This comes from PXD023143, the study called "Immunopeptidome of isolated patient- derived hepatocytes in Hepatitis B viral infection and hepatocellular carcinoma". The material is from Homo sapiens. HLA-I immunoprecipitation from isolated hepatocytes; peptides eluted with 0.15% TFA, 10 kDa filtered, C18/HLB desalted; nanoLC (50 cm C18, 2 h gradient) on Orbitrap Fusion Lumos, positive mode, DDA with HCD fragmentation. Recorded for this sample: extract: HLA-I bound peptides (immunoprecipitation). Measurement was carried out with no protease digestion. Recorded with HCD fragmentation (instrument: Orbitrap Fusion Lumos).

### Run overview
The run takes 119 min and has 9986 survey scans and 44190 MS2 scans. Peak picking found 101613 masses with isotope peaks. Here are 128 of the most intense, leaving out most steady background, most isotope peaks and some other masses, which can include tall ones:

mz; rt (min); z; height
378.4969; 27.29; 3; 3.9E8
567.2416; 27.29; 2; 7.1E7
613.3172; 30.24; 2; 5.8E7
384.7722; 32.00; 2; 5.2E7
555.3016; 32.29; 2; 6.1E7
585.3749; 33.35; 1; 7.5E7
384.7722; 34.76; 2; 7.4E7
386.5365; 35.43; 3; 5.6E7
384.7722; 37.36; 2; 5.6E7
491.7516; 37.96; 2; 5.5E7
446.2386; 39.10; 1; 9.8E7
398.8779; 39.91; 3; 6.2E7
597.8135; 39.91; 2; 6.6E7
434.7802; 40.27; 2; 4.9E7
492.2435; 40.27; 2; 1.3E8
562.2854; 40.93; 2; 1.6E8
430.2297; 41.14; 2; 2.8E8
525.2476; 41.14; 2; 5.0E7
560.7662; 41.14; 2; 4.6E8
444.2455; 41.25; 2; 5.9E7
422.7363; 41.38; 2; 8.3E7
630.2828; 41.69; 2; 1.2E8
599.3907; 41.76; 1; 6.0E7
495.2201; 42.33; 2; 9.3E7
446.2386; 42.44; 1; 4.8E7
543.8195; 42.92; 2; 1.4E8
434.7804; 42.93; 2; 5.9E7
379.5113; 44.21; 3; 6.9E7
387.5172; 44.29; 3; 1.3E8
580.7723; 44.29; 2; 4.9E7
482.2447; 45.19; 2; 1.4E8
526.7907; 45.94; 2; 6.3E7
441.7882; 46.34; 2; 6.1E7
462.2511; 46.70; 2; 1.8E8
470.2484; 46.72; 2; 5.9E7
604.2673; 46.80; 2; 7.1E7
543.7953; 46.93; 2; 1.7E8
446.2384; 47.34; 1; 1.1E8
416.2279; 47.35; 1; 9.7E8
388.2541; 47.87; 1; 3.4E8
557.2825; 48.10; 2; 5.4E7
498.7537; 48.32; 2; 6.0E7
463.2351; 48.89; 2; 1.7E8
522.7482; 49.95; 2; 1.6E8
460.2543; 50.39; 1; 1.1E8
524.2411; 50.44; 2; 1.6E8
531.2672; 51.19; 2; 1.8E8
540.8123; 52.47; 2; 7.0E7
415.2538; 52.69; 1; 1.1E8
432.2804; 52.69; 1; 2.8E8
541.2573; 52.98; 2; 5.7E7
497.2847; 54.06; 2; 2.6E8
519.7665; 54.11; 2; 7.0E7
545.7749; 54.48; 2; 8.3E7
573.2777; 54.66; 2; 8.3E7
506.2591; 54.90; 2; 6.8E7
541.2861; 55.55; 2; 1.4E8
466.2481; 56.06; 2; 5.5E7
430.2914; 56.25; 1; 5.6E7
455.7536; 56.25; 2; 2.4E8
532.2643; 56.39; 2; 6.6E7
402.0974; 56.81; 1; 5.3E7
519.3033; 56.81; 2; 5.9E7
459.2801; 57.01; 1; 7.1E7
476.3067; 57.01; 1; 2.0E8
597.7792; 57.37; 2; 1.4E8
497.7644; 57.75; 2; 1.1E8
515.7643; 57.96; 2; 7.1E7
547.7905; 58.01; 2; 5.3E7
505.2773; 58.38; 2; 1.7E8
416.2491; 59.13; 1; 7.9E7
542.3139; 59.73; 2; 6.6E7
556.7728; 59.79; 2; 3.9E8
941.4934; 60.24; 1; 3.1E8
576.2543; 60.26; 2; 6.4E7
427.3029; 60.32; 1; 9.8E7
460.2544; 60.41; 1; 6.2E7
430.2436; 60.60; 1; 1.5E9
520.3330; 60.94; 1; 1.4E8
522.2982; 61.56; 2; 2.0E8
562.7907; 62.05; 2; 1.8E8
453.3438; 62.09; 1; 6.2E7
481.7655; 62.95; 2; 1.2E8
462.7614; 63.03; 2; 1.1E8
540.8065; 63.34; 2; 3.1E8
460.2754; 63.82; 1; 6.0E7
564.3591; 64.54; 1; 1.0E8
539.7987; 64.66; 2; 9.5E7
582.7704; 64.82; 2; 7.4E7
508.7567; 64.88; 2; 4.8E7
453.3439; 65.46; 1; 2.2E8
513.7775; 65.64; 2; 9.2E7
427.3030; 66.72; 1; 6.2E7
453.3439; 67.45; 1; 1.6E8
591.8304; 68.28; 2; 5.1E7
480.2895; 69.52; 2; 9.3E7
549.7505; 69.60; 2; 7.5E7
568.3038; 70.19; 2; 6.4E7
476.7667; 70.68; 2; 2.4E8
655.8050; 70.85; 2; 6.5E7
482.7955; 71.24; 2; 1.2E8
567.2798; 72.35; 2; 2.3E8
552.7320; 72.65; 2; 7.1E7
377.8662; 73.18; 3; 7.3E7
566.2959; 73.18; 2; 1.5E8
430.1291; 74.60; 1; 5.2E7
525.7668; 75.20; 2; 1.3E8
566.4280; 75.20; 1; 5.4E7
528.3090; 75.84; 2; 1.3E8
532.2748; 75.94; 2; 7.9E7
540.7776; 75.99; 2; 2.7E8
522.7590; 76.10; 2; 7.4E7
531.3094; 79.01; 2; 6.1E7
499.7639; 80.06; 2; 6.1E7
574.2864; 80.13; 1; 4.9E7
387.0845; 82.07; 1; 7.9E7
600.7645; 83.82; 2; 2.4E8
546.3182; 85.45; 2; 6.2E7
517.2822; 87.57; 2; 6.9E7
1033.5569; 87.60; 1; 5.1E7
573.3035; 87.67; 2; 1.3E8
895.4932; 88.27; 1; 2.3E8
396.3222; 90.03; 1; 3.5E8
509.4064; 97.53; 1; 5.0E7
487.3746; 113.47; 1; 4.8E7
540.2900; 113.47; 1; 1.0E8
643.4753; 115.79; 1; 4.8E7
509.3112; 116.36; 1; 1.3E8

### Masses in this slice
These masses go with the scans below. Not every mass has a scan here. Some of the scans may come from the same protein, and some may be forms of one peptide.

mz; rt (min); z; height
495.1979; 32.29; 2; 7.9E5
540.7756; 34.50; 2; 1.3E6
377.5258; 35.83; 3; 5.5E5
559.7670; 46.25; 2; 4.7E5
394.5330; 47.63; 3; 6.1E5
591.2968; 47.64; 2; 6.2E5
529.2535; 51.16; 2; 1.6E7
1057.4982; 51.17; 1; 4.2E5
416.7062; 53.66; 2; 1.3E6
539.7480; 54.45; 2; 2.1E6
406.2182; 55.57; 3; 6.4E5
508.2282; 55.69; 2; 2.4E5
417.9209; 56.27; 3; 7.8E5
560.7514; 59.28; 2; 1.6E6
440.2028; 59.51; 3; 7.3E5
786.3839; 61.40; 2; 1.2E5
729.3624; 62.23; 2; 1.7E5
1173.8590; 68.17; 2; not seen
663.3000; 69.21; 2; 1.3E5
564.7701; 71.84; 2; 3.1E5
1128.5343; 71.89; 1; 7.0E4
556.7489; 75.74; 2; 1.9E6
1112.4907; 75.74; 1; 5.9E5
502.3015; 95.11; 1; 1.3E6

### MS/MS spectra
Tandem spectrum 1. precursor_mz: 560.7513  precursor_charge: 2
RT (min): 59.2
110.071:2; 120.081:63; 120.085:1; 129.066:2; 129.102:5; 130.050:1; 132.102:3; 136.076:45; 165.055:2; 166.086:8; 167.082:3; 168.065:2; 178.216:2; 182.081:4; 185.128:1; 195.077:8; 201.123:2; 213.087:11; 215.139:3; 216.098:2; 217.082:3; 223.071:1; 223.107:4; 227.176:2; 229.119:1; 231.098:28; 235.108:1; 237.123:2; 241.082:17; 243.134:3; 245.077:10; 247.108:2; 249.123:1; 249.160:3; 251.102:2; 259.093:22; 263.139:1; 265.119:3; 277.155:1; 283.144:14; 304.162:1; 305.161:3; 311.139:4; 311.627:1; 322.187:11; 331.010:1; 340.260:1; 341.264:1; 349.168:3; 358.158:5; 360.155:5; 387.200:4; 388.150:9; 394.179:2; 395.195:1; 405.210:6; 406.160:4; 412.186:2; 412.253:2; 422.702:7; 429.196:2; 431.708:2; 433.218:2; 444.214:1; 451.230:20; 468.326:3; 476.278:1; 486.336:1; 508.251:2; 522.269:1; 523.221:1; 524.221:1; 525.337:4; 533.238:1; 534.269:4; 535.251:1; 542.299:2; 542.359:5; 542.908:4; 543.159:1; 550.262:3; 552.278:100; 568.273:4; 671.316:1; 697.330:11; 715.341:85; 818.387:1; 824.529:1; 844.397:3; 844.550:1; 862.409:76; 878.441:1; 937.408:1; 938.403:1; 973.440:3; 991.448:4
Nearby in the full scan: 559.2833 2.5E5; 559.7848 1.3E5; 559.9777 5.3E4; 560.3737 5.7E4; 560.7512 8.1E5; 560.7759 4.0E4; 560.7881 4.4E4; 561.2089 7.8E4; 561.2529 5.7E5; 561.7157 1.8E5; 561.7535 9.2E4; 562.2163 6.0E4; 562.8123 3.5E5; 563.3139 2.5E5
Fragment ions: imm F = 120.081, imm Y = 136.076, y_1 = 166.086, a_2 = 231.098, internal YT-CO = 237.123, b_2-H2O = 241.082, internal YT-H2O = 247.108, b_2 = 259.093, internal YT = 265.119, internal FY-CO = 283.144, y_2-NH3 = 305.161, internal FY = 311.139, y_2 = 322.187, y_5-H2O++ = 349.168, internal TER = 387.200, b_3-H2O = 388.150, internal FYT-H2O = 394.179, b_3 = 406.160, internal FYT = 412.186, y_6-H2O++ = 422.702, y_6++ = 431.708, y_3-H2O = 433.218, y_3 = 451.230, y_4-H2O = 534.269, y_4-NH3 = 535.251, internal YTER = 550.262, y_4 = 552.278, y_5-H2O = 697.330, y_5 = 715.341, y_6-H2O = 844.397, y_6 = 862.409, b_7-H2O = 937.408, b_7-H2O 13C = 938.403, y_7-H2O = 973.440, y_7 = 991.448
Proposed sequence: EEFYTERF (99%)
From: Dedicator of cytokinesis protein 6 (DOCK6, Q96HP0)

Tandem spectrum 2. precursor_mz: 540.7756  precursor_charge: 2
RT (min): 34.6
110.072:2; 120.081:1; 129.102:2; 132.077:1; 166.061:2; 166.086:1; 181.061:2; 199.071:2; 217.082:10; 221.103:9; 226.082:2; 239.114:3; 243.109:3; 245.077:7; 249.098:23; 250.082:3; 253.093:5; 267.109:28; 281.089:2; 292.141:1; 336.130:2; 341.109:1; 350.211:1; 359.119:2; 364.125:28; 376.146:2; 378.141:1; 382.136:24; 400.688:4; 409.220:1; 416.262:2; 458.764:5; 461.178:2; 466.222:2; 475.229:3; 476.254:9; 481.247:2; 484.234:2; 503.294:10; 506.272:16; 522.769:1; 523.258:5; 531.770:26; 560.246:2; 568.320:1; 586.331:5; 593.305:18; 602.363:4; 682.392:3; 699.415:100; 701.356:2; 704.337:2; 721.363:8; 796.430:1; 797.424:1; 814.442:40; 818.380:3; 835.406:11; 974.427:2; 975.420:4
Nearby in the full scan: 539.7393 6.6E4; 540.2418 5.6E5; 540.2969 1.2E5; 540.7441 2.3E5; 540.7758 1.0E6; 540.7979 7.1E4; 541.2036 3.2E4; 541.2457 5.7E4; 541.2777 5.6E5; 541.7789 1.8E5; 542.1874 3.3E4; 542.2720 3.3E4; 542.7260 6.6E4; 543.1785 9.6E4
Fragment ions: imm H = 110.072, a_2 = 239.114, b_2-H2O = 249.098, internal HD = 253.093, b_2 = 267.109, y_6++ = 350.211, b_3-H2O = 364.125, b_3 = 382.136, y_3 = 416.262, b_4-H2O = 461.178, b_8-H2O++ = 466.222, b_8++ = 475.229, y_8++ = 476.254, y_4 = 503.294, parent-H2O++ = 531.770, b_5-H2O = 560.246, internal PVSQR = 568.320, y_5 = 602.363, y_6-NH3 = 682.392, y_6 = 699.415, y_7-H2O = 796.430, y_7 = 814.442
Proposed sequence: EHDPVSQRL (99%)
From: LIM domain kinase 2 (LIMK2, P53671)
Likely also present: DENQSPRSF, charge 2, m/z 540.24; its peaks: y_1 = 166.086, b_2 = 245.077, b_3 = 359.119, y_3 = 409.220, y_4 = 506.272, y_5 = 593.305, y_6 = 721.363, y_7 = 835.406

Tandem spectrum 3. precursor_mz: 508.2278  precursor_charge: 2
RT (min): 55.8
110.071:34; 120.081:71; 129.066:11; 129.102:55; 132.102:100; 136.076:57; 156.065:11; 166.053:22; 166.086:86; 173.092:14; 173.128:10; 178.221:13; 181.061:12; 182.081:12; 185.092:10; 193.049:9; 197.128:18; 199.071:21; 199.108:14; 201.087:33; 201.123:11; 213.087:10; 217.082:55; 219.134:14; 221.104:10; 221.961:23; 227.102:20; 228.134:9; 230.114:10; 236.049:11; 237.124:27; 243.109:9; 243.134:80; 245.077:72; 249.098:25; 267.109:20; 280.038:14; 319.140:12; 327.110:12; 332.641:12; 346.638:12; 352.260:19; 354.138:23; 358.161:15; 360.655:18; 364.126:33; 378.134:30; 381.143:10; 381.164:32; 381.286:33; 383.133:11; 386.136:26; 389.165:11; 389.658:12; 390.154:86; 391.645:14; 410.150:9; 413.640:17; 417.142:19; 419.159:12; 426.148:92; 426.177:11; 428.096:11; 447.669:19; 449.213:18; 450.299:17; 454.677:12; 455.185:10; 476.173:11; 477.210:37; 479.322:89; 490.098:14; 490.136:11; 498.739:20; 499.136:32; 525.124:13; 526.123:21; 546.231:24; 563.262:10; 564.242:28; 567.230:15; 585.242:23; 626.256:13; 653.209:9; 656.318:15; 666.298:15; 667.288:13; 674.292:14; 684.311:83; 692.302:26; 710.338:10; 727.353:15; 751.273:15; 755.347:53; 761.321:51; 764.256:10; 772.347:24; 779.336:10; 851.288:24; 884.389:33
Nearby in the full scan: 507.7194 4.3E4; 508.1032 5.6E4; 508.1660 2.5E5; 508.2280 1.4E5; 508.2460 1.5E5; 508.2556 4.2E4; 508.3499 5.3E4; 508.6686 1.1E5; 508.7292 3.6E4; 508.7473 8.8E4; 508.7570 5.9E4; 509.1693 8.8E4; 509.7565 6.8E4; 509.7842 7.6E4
Fragment ions: imm H = 110.071, imm F = 120.081, y_1 = 166.086, a_2 = 221.104, y_2 = 237.124, b_2 = 249.098, b_3 = 364.126, b_7-H2O++ = 381.164, a_4 = 449.213, b_4 = 477.210, b_5-H2O = 546.231, b_5 = 564.242, b_6-H2O = 674.292, b_6 = 692.302, b_7-H2O = 761.321, b_7 = 779.336
Proposed sequence: (pyro)-QHDLSQSAF (99%)
From: Bromodomain adjacent to zinc finger domain protein 2A (BAZ2A, Q9UIF9)
Likely also present: EHFNGVAEL, charge 2, m/z 508.25; its peaks: y_1 = 132.102, b_2 = 267.109, b_5 = 585.242, b_6 = 684.311, b_7 = 755.347, b_8 = 884.389

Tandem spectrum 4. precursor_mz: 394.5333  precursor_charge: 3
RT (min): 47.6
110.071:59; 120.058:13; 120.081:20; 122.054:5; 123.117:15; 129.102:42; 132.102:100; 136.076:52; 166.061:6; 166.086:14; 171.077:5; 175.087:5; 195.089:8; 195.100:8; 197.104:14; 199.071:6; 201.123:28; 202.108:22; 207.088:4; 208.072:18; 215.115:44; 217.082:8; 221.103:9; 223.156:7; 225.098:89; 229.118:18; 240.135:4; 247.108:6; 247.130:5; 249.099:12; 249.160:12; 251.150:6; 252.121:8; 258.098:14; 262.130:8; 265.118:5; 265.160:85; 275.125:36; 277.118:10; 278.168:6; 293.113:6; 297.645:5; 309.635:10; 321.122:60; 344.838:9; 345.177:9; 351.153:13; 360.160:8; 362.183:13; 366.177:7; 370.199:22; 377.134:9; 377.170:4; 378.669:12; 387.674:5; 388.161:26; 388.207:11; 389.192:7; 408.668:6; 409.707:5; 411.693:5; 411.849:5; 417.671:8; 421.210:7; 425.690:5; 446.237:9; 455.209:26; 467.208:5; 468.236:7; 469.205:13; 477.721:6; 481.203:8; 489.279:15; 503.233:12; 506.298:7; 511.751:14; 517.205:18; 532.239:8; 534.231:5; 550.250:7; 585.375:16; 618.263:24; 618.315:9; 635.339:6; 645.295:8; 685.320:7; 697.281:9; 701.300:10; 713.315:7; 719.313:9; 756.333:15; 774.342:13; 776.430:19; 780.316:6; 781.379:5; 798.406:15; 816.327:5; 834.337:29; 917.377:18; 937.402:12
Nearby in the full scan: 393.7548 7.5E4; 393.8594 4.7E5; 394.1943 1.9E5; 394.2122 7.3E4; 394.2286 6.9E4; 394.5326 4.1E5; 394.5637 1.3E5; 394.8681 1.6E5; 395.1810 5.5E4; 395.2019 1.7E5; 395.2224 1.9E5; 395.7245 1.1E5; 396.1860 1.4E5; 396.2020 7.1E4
Fragment ions: imm H = 110.071, y_1 = 132.102, imm Y = 136.076, a_2 = 197.104, b_2-H2O = 207.088, b_2 = 225.098, b_6-H2O++ = 378.669, b_6++ = 387.674, b_3 = 388.161, internal YEK = 421.210, b_7++ = 469.205, b_4 = 517.205, internal YEKE = 550.250, b_5 = 645.295, b_6-H2O = 756.333, b_6 = 774.342, b_7 = 937.402
Proposed sequence: SHYEKEYIL (99%)
From: Sialin (SLC17A5, Q9NRA2)

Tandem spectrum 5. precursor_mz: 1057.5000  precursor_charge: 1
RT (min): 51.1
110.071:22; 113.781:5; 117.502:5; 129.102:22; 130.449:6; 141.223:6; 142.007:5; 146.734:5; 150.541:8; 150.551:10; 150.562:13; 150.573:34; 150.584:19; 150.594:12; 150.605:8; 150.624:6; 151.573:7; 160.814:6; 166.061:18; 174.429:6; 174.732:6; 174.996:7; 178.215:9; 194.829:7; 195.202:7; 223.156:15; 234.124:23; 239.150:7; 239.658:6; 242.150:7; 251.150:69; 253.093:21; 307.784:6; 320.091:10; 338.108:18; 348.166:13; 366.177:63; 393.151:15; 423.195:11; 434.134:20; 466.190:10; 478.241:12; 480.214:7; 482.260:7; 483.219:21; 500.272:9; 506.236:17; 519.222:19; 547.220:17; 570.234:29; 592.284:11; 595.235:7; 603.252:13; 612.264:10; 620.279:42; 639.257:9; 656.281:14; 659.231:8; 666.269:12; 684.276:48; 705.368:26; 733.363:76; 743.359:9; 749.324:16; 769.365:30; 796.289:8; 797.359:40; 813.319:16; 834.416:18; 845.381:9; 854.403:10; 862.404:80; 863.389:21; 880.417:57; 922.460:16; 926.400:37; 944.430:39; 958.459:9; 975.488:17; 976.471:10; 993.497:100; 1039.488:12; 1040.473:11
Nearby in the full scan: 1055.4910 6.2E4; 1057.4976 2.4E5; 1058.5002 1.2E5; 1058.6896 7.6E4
Fragment ions: imm H = 110.071, a_2 = 223.156, b_2 = 251.150, internal DGM(ox) = 320.091, b_3 = 366.177, b_4 = 423.195, internal DGM(ox)N = 434.134, b_5-CH4SO = 506.236, b_5 = 570.234, b_6-CH4SO = 620.279, a_6 = 656.281, b_6-H2O = 666.269, b_6 = 684.276, b_7-CH4SO = 733.363, y_7-CH4SO = 743.359, a_7 = 769.365, b_7 = 797.359, b_8-CH4SO = 862.404, y_8-CH4SO = 880.417, b_8 = 926.400, parent-CH4SO = 993.497, parent-H2O = 1039.488, parent-NH3 = 1040.473
Proposed sequence: IHDGM(ox)NLEL (99%)
From: Ubiquitin-like protein 5 (UBL5, Q9BZL1)

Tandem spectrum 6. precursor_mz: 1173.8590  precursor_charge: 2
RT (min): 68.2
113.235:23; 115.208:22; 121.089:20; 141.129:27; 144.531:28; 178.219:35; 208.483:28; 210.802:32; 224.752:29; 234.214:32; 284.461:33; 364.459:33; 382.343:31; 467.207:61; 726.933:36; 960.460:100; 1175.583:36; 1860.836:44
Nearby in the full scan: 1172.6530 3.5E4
Fragment ions: -
Proposed sequence: no confident match

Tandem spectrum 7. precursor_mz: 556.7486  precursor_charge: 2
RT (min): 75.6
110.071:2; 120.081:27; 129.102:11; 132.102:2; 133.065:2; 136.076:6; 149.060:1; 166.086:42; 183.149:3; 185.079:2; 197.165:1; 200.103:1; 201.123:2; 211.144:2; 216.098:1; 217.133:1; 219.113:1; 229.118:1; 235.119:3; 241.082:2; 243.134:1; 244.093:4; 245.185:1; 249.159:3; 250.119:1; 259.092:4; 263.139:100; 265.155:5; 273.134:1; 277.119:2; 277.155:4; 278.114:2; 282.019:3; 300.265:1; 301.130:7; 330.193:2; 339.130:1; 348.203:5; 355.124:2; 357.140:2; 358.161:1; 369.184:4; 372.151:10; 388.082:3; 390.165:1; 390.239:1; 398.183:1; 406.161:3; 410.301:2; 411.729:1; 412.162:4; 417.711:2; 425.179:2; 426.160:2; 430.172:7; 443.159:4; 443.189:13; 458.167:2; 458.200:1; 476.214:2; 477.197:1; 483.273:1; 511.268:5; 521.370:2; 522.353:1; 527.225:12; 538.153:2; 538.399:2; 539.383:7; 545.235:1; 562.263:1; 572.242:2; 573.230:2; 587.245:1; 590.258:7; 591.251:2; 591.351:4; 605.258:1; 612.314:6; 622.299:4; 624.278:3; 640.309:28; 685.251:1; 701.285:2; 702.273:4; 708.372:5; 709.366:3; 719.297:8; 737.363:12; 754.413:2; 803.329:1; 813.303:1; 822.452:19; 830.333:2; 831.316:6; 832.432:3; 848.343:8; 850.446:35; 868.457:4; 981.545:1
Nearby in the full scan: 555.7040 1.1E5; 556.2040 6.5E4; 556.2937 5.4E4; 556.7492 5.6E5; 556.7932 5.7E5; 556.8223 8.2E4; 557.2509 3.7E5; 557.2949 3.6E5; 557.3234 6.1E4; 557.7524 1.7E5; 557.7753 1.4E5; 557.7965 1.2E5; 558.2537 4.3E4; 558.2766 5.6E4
Fragment ions: imm F = 120.081, y_1 = 166.086, a_2 = 216.098, b_2 = 244.093, y_2 = 265.155, b_3-NH3 = 355.124, internal EEV = 358.161, b_3 = 372.151, internal FEE = 406.161, b_4-H2O = 425.179, b_4-NH3 = 426.160, b_4 = 443.189, internal EQAF = 476.214, internal AFEE = 477.197, a_5 = 562.263, b_5-H2O = 572.242, b_5-NH3 = 573.230, b_5 = 590.258, b_6-H2O = 701.285, b_6-NH3 = 702.273, b_6 = 719.297, b_7-H2O = 830.333, b_7-NH3 = 831.316, b_7 = 848.343
Proposed sequence: NEQAFEEVF (99%)
From: Replication protein A 70 kDa DNA-binding subunit (RPA1, P27694)

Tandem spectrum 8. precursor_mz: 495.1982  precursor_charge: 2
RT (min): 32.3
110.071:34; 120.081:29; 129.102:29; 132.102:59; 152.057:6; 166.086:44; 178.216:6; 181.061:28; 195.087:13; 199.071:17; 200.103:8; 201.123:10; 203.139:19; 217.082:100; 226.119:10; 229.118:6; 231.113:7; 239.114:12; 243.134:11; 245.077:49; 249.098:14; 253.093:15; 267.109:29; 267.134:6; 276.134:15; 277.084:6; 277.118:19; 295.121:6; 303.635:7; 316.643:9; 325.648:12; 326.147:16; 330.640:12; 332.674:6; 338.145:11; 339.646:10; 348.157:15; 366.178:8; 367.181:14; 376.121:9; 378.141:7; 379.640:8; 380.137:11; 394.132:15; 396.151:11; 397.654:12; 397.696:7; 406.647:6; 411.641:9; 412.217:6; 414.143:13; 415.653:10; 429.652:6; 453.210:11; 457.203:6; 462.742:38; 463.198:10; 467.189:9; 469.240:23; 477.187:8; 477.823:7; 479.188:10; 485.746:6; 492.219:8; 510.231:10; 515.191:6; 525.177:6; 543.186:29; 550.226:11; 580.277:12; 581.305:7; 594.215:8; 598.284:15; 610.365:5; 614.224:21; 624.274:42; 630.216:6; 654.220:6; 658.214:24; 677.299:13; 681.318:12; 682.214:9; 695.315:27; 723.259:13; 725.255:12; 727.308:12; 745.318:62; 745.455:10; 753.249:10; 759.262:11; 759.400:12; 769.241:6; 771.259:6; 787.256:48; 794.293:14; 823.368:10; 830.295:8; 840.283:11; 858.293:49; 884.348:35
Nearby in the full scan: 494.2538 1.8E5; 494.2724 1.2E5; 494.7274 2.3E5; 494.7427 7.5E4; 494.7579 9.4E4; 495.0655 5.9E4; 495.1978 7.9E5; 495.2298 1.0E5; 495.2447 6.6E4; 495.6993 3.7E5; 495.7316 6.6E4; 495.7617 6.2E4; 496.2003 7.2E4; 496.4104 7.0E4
Fragment ions: imm H = 110.071, y_1 = 132.102, y_2 = 203.139, a_2 = 217.082, y_4-H2O++ = 226.119, b_2 = 245.077, internal HEA = 338.145, internal EHE-H2O = 378.141, b_6++ = 394.132, internal EHE = 396.151, internal M(ox)EH = 414.143, b_7++ = 429.652, parent-CH4SO++ = 463.198, internal EHEA = 467.189, y_4 = 469.240, internal EM(ox)EH = 543.186, y_5-H2O = 580.277, b_5-CH4SO = 594.215, y_5 = 598.284, a_5 = 630.216, b_5 = 658.214, y_6-CH4SO = 681.318, b_6-CH4SO = 723.259, y_6-H2O = 727.308, y_6 = 745.318, a_6 = 759.262, b_6-H2O = 769.241, b_6 = 787.256, b_7-CH4SO = 794.293, a_7 = 830.295, b_7-H2O = 840.283, b_7 = 858.293
Proposed sequence: DEM(ox)EHEAL (99%)
From: Dedicator of cytokinesis protein 6 (DOCK6, Q96HP0)
Likely also present: THSPSNAQF, charge 2, m/z 494.73; its peaks: y_1 = 166.086, b_2 = 239.114, b_3 = 326.147, b_5 = 510.231, b_6 = 624.274, b_7 = 695.315, b_8 = 823.368

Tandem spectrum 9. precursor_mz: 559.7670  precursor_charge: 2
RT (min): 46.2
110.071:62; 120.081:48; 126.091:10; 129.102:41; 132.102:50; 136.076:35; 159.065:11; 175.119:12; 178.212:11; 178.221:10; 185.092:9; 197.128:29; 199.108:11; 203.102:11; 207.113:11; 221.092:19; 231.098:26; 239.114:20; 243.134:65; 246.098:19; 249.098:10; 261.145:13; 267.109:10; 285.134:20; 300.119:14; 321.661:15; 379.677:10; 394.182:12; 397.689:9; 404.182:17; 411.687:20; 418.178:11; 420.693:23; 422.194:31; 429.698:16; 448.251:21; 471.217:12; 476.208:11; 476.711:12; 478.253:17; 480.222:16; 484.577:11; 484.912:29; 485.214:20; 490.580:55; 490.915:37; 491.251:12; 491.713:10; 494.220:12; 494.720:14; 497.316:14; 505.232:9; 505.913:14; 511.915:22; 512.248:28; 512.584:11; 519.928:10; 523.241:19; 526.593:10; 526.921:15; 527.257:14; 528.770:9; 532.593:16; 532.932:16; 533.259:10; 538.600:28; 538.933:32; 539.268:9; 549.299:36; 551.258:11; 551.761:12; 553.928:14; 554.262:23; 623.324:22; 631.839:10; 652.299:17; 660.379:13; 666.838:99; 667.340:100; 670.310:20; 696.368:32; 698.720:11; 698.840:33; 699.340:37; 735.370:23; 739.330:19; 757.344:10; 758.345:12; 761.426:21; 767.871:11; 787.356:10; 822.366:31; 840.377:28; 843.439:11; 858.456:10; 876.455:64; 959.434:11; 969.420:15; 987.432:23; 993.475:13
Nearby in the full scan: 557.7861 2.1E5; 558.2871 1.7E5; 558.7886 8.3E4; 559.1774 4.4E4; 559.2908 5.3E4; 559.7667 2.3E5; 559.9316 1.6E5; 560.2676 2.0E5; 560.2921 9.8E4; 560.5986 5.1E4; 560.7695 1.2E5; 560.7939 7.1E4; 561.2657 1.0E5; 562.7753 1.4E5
Fragment ions: imm H = 110.071, imm F = 120.081, y_1 = 132.102, y_2-H2O = 243.134, y_2 = 261.145, b_2 = 285.134, b_3-H2O = 404.182, b_7-H2O++ = 420.693, b_3 = 422.194, b_7++ = 429.698, b_8-H2O++ = 485.214, b_8++ = 494.220, b_8++ 13C = 494.720, b_4-H2O = 505.232, b_4 = 523.241, parent-NH3++ = 551.258, parent-NH3++ 13C = 551.761, b_5-H2O = 652.299, b_5 = 670.310, b_6-H2O = 739.330, b_6 = 757.344, b_7-H2O = 840.377, a_8 = 959.434, b_8-H2O = 969.420, b_8 = 987.432
Proposed sequence: FHHTFSTEI (99%)
From: Protein disulfide-isomerase A4 (PDIA4, P13667)

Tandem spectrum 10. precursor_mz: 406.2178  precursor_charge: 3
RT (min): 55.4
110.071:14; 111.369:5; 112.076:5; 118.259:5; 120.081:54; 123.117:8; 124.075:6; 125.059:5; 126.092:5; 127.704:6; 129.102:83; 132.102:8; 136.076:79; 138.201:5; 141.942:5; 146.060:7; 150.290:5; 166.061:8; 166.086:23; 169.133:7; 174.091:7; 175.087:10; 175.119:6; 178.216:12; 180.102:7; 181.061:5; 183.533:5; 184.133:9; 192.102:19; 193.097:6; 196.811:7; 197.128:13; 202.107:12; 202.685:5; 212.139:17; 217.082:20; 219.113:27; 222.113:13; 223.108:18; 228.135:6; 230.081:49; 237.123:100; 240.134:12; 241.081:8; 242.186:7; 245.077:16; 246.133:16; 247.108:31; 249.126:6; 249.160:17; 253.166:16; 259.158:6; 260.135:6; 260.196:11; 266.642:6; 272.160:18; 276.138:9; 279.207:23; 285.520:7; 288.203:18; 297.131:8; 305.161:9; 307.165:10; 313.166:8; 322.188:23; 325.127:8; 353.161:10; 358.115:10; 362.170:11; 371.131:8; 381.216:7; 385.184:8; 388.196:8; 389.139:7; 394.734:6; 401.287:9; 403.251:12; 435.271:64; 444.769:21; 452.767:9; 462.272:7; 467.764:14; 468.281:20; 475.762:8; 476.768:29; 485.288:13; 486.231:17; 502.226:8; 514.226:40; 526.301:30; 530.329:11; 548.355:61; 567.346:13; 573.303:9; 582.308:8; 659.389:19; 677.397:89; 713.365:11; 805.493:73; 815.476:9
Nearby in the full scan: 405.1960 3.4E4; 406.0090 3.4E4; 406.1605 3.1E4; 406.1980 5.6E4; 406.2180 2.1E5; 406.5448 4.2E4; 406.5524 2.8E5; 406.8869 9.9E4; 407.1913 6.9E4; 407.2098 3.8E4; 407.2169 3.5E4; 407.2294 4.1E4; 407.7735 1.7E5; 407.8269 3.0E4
Fragment ions: imm F = 120.081, imm Y = 136.076, y_1 = 166.086, a_2 = 237.123, b_2-H2O = 247.108, internal M(ox)K = 276.138, y_2-NH3 = 305.161, y_2 = 322.188, y_6-NH3++ = 394.734, y_6++ = 403.251, y_3 = 435.271, y_7-CH4SO++ = 444.769, y_7-H2O++ = 467.764, y_7++ = 476.768, y_4 = 548.355, y_5-H2O = 659.389, y_5 = 677.397, y_6 = 805.493
Proposed sequence: TYM(ox)KEILRF (99%)
From: Sialin (SLC17A5, Q9NRA2)

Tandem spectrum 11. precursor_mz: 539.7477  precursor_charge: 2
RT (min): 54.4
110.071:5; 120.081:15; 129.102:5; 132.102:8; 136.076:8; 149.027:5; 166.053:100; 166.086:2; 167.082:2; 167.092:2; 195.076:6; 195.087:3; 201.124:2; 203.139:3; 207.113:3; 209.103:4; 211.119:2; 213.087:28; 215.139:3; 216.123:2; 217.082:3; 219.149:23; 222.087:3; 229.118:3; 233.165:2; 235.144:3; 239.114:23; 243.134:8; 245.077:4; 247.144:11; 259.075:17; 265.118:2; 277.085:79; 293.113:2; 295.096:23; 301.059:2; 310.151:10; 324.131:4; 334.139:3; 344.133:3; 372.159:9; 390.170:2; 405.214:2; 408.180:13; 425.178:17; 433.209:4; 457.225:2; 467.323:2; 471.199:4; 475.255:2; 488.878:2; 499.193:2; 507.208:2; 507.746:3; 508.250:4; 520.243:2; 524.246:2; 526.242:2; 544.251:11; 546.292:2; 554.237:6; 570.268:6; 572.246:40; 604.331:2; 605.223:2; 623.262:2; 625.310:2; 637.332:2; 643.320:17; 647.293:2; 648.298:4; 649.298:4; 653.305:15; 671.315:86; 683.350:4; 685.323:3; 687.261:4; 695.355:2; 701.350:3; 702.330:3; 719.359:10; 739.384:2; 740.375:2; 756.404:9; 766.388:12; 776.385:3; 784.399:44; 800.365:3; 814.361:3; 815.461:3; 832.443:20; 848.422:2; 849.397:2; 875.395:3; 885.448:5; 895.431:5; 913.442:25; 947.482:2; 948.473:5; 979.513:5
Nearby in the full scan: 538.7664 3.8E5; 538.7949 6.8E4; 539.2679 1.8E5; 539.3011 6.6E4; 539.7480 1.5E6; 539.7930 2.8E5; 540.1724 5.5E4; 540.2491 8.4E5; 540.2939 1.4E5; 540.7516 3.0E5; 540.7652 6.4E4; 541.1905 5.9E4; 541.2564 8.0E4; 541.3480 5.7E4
Fragment ions: imm H = 110.071, imm F = 120.081, y_1 = 166.053, internal HA = 209.103, a_2 = 211.119, internal LE-CO = 215.139, internal FV-CO = 219.149, b_2 = 239.114, internal LE = 243.134, internal FV = 247.144, y_2-H2O = 277.085, y_2 = 295.096, b_3 = 310.151, internal HAD = 324.131, internal ADF = 334.139, y_3-H2O = 390.170, y_3 = 408.180, b_4 = 425.178, internal ADFV = 433.209, b_8++ = 457.225, internal HADF = 471.199, internal DFVL = 475.255, parent-CH4SO++ = 507.746, parent-CH4SO++ 13C = 508.250, a_5 = 544.251, b_5-H2O = 554.237, b_5 = 572.246, a_6 = 643.320, b_6-H2O = 653.305, b_6 = 671.315, a_7 = 756.404, b_7-H2O = 766.388, y_7-CH4SO = 776.385, b_7 = 784.399, a_8 = 885.448, b_8-H2O = 895.431, b_8 = 913.442
Proposed sequence: THADFVLEM(ox) (99%)
From: Neurolysin, mitochondrial (NLN, Q9BYT8)

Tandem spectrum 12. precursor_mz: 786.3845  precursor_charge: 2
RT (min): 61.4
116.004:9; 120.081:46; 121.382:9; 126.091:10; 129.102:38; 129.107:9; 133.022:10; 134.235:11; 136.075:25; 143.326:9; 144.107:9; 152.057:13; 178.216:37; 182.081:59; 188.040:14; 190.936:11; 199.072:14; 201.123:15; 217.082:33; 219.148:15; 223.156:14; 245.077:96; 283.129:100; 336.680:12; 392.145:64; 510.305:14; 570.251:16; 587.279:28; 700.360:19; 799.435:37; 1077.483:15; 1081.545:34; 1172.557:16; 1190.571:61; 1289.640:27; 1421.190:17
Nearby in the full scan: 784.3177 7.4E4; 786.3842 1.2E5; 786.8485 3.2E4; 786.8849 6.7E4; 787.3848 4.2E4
Fragment ions: imm F = 120.081, imm Y = 136.075, y_1 = 182.081, internal VT = 201.123, a_2 = 217.082, b_2 = 245.077, y_2 = 283.129, b_3 = 392.145, b_10-NH3++ = 587.279, b_9 = 1077.483, y_9 = 1081.545, b_10-H2O = 1172.557, b_10 = 1190.571, b_11 = 1289.640
Proposed sequence: DEFVTDQNKIVTY (99%)
From: DNA polymerase delta subunit 3 (POLD3, Q15054)

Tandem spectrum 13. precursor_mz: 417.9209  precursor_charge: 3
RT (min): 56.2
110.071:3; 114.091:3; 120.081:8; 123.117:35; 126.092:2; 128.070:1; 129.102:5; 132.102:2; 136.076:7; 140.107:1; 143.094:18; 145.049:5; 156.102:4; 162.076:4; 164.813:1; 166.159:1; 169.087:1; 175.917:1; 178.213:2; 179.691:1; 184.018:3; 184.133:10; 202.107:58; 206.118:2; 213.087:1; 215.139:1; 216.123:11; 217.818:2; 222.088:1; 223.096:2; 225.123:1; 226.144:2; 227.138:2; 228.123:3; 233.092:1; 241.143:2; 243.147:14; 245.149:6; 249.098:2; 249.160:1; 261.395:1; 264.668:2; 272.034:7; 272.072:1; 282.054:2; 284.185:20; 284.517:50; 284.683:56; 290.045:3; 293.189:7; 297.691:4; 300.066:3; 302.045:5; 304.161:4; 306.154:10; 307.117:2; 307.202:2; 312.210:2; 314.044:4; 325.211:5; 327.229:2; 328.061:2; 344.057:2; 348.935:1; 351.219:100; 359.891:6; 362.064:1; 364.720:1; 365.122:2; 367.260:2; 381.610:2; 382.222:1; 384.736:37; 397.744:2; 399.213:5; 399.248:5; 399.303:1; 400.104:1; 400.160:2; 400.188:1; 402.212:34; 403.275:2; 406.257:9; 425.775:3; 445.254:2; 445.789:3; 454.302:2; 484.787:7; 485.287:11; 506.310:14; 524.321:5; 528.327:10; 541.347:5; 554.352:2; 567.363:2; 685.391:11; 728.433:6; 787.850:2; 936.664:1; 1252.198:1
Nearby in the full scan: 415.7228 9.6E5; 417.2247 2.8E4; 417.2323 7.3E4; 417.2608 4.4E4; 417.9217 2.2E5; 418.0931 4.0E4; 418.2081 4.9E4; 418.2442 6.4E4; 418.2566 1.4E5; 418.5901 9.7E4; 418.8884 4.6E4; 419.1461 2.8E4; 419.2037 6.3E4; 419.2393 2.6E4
Fragment ions: -
Proposed sequence: unassigned

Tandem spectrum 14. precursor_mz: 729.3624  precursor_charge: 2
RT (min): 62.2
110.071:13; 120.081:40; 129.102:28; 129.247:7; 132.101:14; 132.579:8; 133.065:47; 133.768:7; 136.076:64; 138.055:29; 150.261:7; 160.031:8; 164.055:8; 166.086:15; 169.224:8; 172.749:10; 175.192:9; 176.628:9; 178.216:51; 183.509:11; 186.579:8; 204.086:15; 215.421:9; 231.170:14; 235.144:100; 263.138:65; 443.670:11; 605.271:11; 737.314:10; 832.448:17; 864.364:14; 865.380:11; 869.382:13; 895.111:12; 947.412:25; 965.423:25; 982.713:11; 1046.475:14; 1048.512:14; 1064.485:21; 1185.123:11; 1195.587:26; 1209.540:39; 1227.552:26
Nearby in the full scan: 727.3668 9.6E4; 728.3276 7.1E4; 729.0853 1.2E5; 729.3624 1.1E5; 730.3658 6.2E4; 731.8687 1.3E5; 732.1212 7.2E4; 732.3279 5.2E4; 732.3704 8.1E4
Fragment ions: imm F = 120.081, y_1 = 132.101, imm Y = 136.076, y_2 = 231.170, a_2 = 235.144, b_2 = 263.138, b_10-H2O++ = 605.271, b_6-H2O = 737.314, y_7 = 832.448, b_7 = 869.382, y_9 = 1048.512, y_10 = 1195.587, b_10-H2O = 1209.540, b_10 = 1227.552
Proposed sequence: VYFDTENKETVI (99%)
From: Elongation factor G, mitochondrial (GFM1, Q96RP9)

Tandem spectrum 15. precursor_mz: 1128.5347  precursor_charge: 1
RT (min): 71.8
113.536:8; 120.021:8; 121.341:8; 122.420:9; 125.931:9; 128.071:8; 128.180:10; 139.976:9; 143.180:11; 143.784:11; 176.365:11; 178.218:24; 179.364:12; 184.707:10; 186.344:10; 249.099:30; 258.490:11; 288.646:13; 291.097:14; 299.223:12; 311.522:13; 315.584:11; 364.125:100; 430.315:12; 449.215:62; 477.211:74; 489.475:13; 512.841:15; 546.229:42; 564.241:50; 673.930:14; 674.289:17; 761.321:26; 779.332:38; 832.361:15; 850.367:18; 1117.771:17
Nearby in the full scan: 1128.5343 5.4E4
Relative to scan 3, the neutral mass is about 113.09 Da heavier. Recurring here: scan 3's b_2, b_3, b_4, b_5 and b_7.
Fragment ions: b_2 = 249.099, b_3 = 364.125, a_4 = 449.215, b_4 = 477.211, b_5-H2O = 546.229, b_5 = 564.241, b_6-H2O = 674.289, b_7-H2O = 761.321, b_7 = 779.332, b_8-H2O = 832.361, b_8 = 850.367
Proposed sequence: (pyro)-QHDLSQSAFL (99%)
From: Bromodomain adjacent to zinc finger domain protein 2A (BAZ2A, Q9UIF9)

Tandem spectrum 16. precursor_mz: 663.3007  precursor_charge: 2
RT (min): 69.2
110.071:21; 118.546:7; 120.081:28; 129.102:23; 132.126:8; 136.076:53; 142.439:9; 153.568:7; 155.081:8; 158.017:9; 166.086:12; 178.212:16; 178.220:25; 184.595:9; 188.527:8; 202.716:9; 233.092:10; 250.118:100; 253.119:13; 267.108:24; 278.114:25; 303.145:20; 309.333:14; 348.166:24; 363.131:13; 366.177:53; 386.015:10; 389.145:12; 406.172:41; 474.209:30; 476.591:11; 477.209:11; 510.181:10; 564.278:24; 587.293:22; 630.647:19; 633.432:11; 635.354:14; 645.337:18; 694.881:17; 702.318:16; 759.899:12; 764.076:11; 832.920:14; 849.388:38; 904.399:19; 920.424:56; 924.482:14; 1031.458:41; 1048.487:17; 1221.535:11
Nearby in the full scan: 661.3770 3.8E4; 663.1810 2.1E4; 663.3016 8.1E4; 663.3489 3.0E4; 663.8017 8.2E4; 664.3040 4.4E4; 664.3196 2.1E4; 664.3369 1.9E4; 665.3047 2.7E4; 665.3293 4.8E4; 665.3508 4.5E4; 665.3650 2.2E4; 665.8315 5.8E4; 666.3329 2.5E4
Fragment ions: imm H = 110.071, imm F = 120.081, imm Y = 136.076, y_1 = 166.086, a_2 = 250.118, b_2 = 278.114, y_2 = 303.145, b_3-NH3 = 389.145, b_3 = 406.172, y_4 = 474.209, b_4 = 477.209, y_5 = 587.293, y_6 = 702.318, y_7 = 849.388, y_8 = 920.424, y_9-NH3 = 1031.458, y_9 = 1048.487
Proposed sequence: NYQAFDIGNHF (99%)
From: Ethanolamine kinase 2 (ETNK2, Q9NVF9)

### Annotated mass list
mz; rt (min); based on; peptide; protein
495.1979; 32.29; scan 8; DEM(ox)EHEAL; DOCK6
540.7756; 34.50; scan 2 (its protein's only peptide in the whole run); EHDPVSQRL; LIMK2 (rests on one peptide)
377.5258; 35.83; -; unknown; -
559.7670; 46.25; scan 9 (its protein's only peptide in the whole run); FHHTFSTEI; PDIA4 (rests on one peptide)
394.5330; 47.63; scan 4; SHYEKEYIL; SLC17A5
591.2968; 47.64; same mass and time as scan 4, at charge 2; SHYEKEYIL; SLC17A5
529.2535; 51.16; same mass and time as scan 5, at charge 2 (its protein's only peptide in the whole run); IHDGM(ox)NLEL; UBL5 (rests on one peptide)
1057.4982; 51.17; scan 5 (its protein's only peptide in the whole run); IHDGM(ox)NLEL; UBL5 (rests on one peptide)
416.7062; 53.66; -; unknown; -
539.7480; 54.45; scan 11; THADFVLEM(ox); NLN
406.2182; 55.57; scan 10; TYM(ox)KEILRF; SLC17A5
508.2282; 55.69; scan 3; (pyro)-QHDLSQSAF; BAZ2A
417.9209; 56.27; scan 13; unknown; -
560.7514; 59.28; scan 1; EEFYTERF; DOCK6
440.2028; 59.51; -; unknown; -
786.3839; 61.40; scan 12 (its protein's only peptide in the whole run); DEFVTDQNKIVTY; POLD3 (rests on one peptide)
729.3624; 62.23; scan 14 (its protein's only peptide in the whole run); VYFDTENKETVI; GFM1 (rests on one peptide)
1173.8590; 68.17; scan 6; unknown; -
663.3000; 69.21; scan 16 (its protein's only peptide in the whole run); NYQAFDIGNHF; ETNK2 (rests on one peptide)
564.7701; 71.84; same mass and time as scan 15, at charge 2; (pyro)-QHDLSQSAFL; BAZ2A
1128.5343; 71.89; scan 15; (pyro)-QHDLSQSAFL; BAZ2A
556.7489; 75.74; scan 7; NEQAFEEVF; RPA1
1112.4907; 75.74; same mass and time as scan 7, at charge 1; NEQAFEEVF; RPA1
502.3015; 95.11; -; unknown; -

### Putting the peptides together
- Scans 1 and 8: 2 peptides of Dedicator of cytokinesis protein 6 (DOCK6, Q96HP0). These scans cover residues 1372-1379 and 1787-1794 of its 2047 residues.
- Scans 3 and 15: 2 peptides of Bromodomain adjacent to zinc finger domain protein 2A (BAZ2A, Q9UIF9). These scans cover residues 1261-1270 of its 1905 residues.
- Scans 4 and 10: 2 peptides of Sialin (SLC17A5, Q9NRA2). These scans cover residues 259-267 and 314-322 of its 495 residues.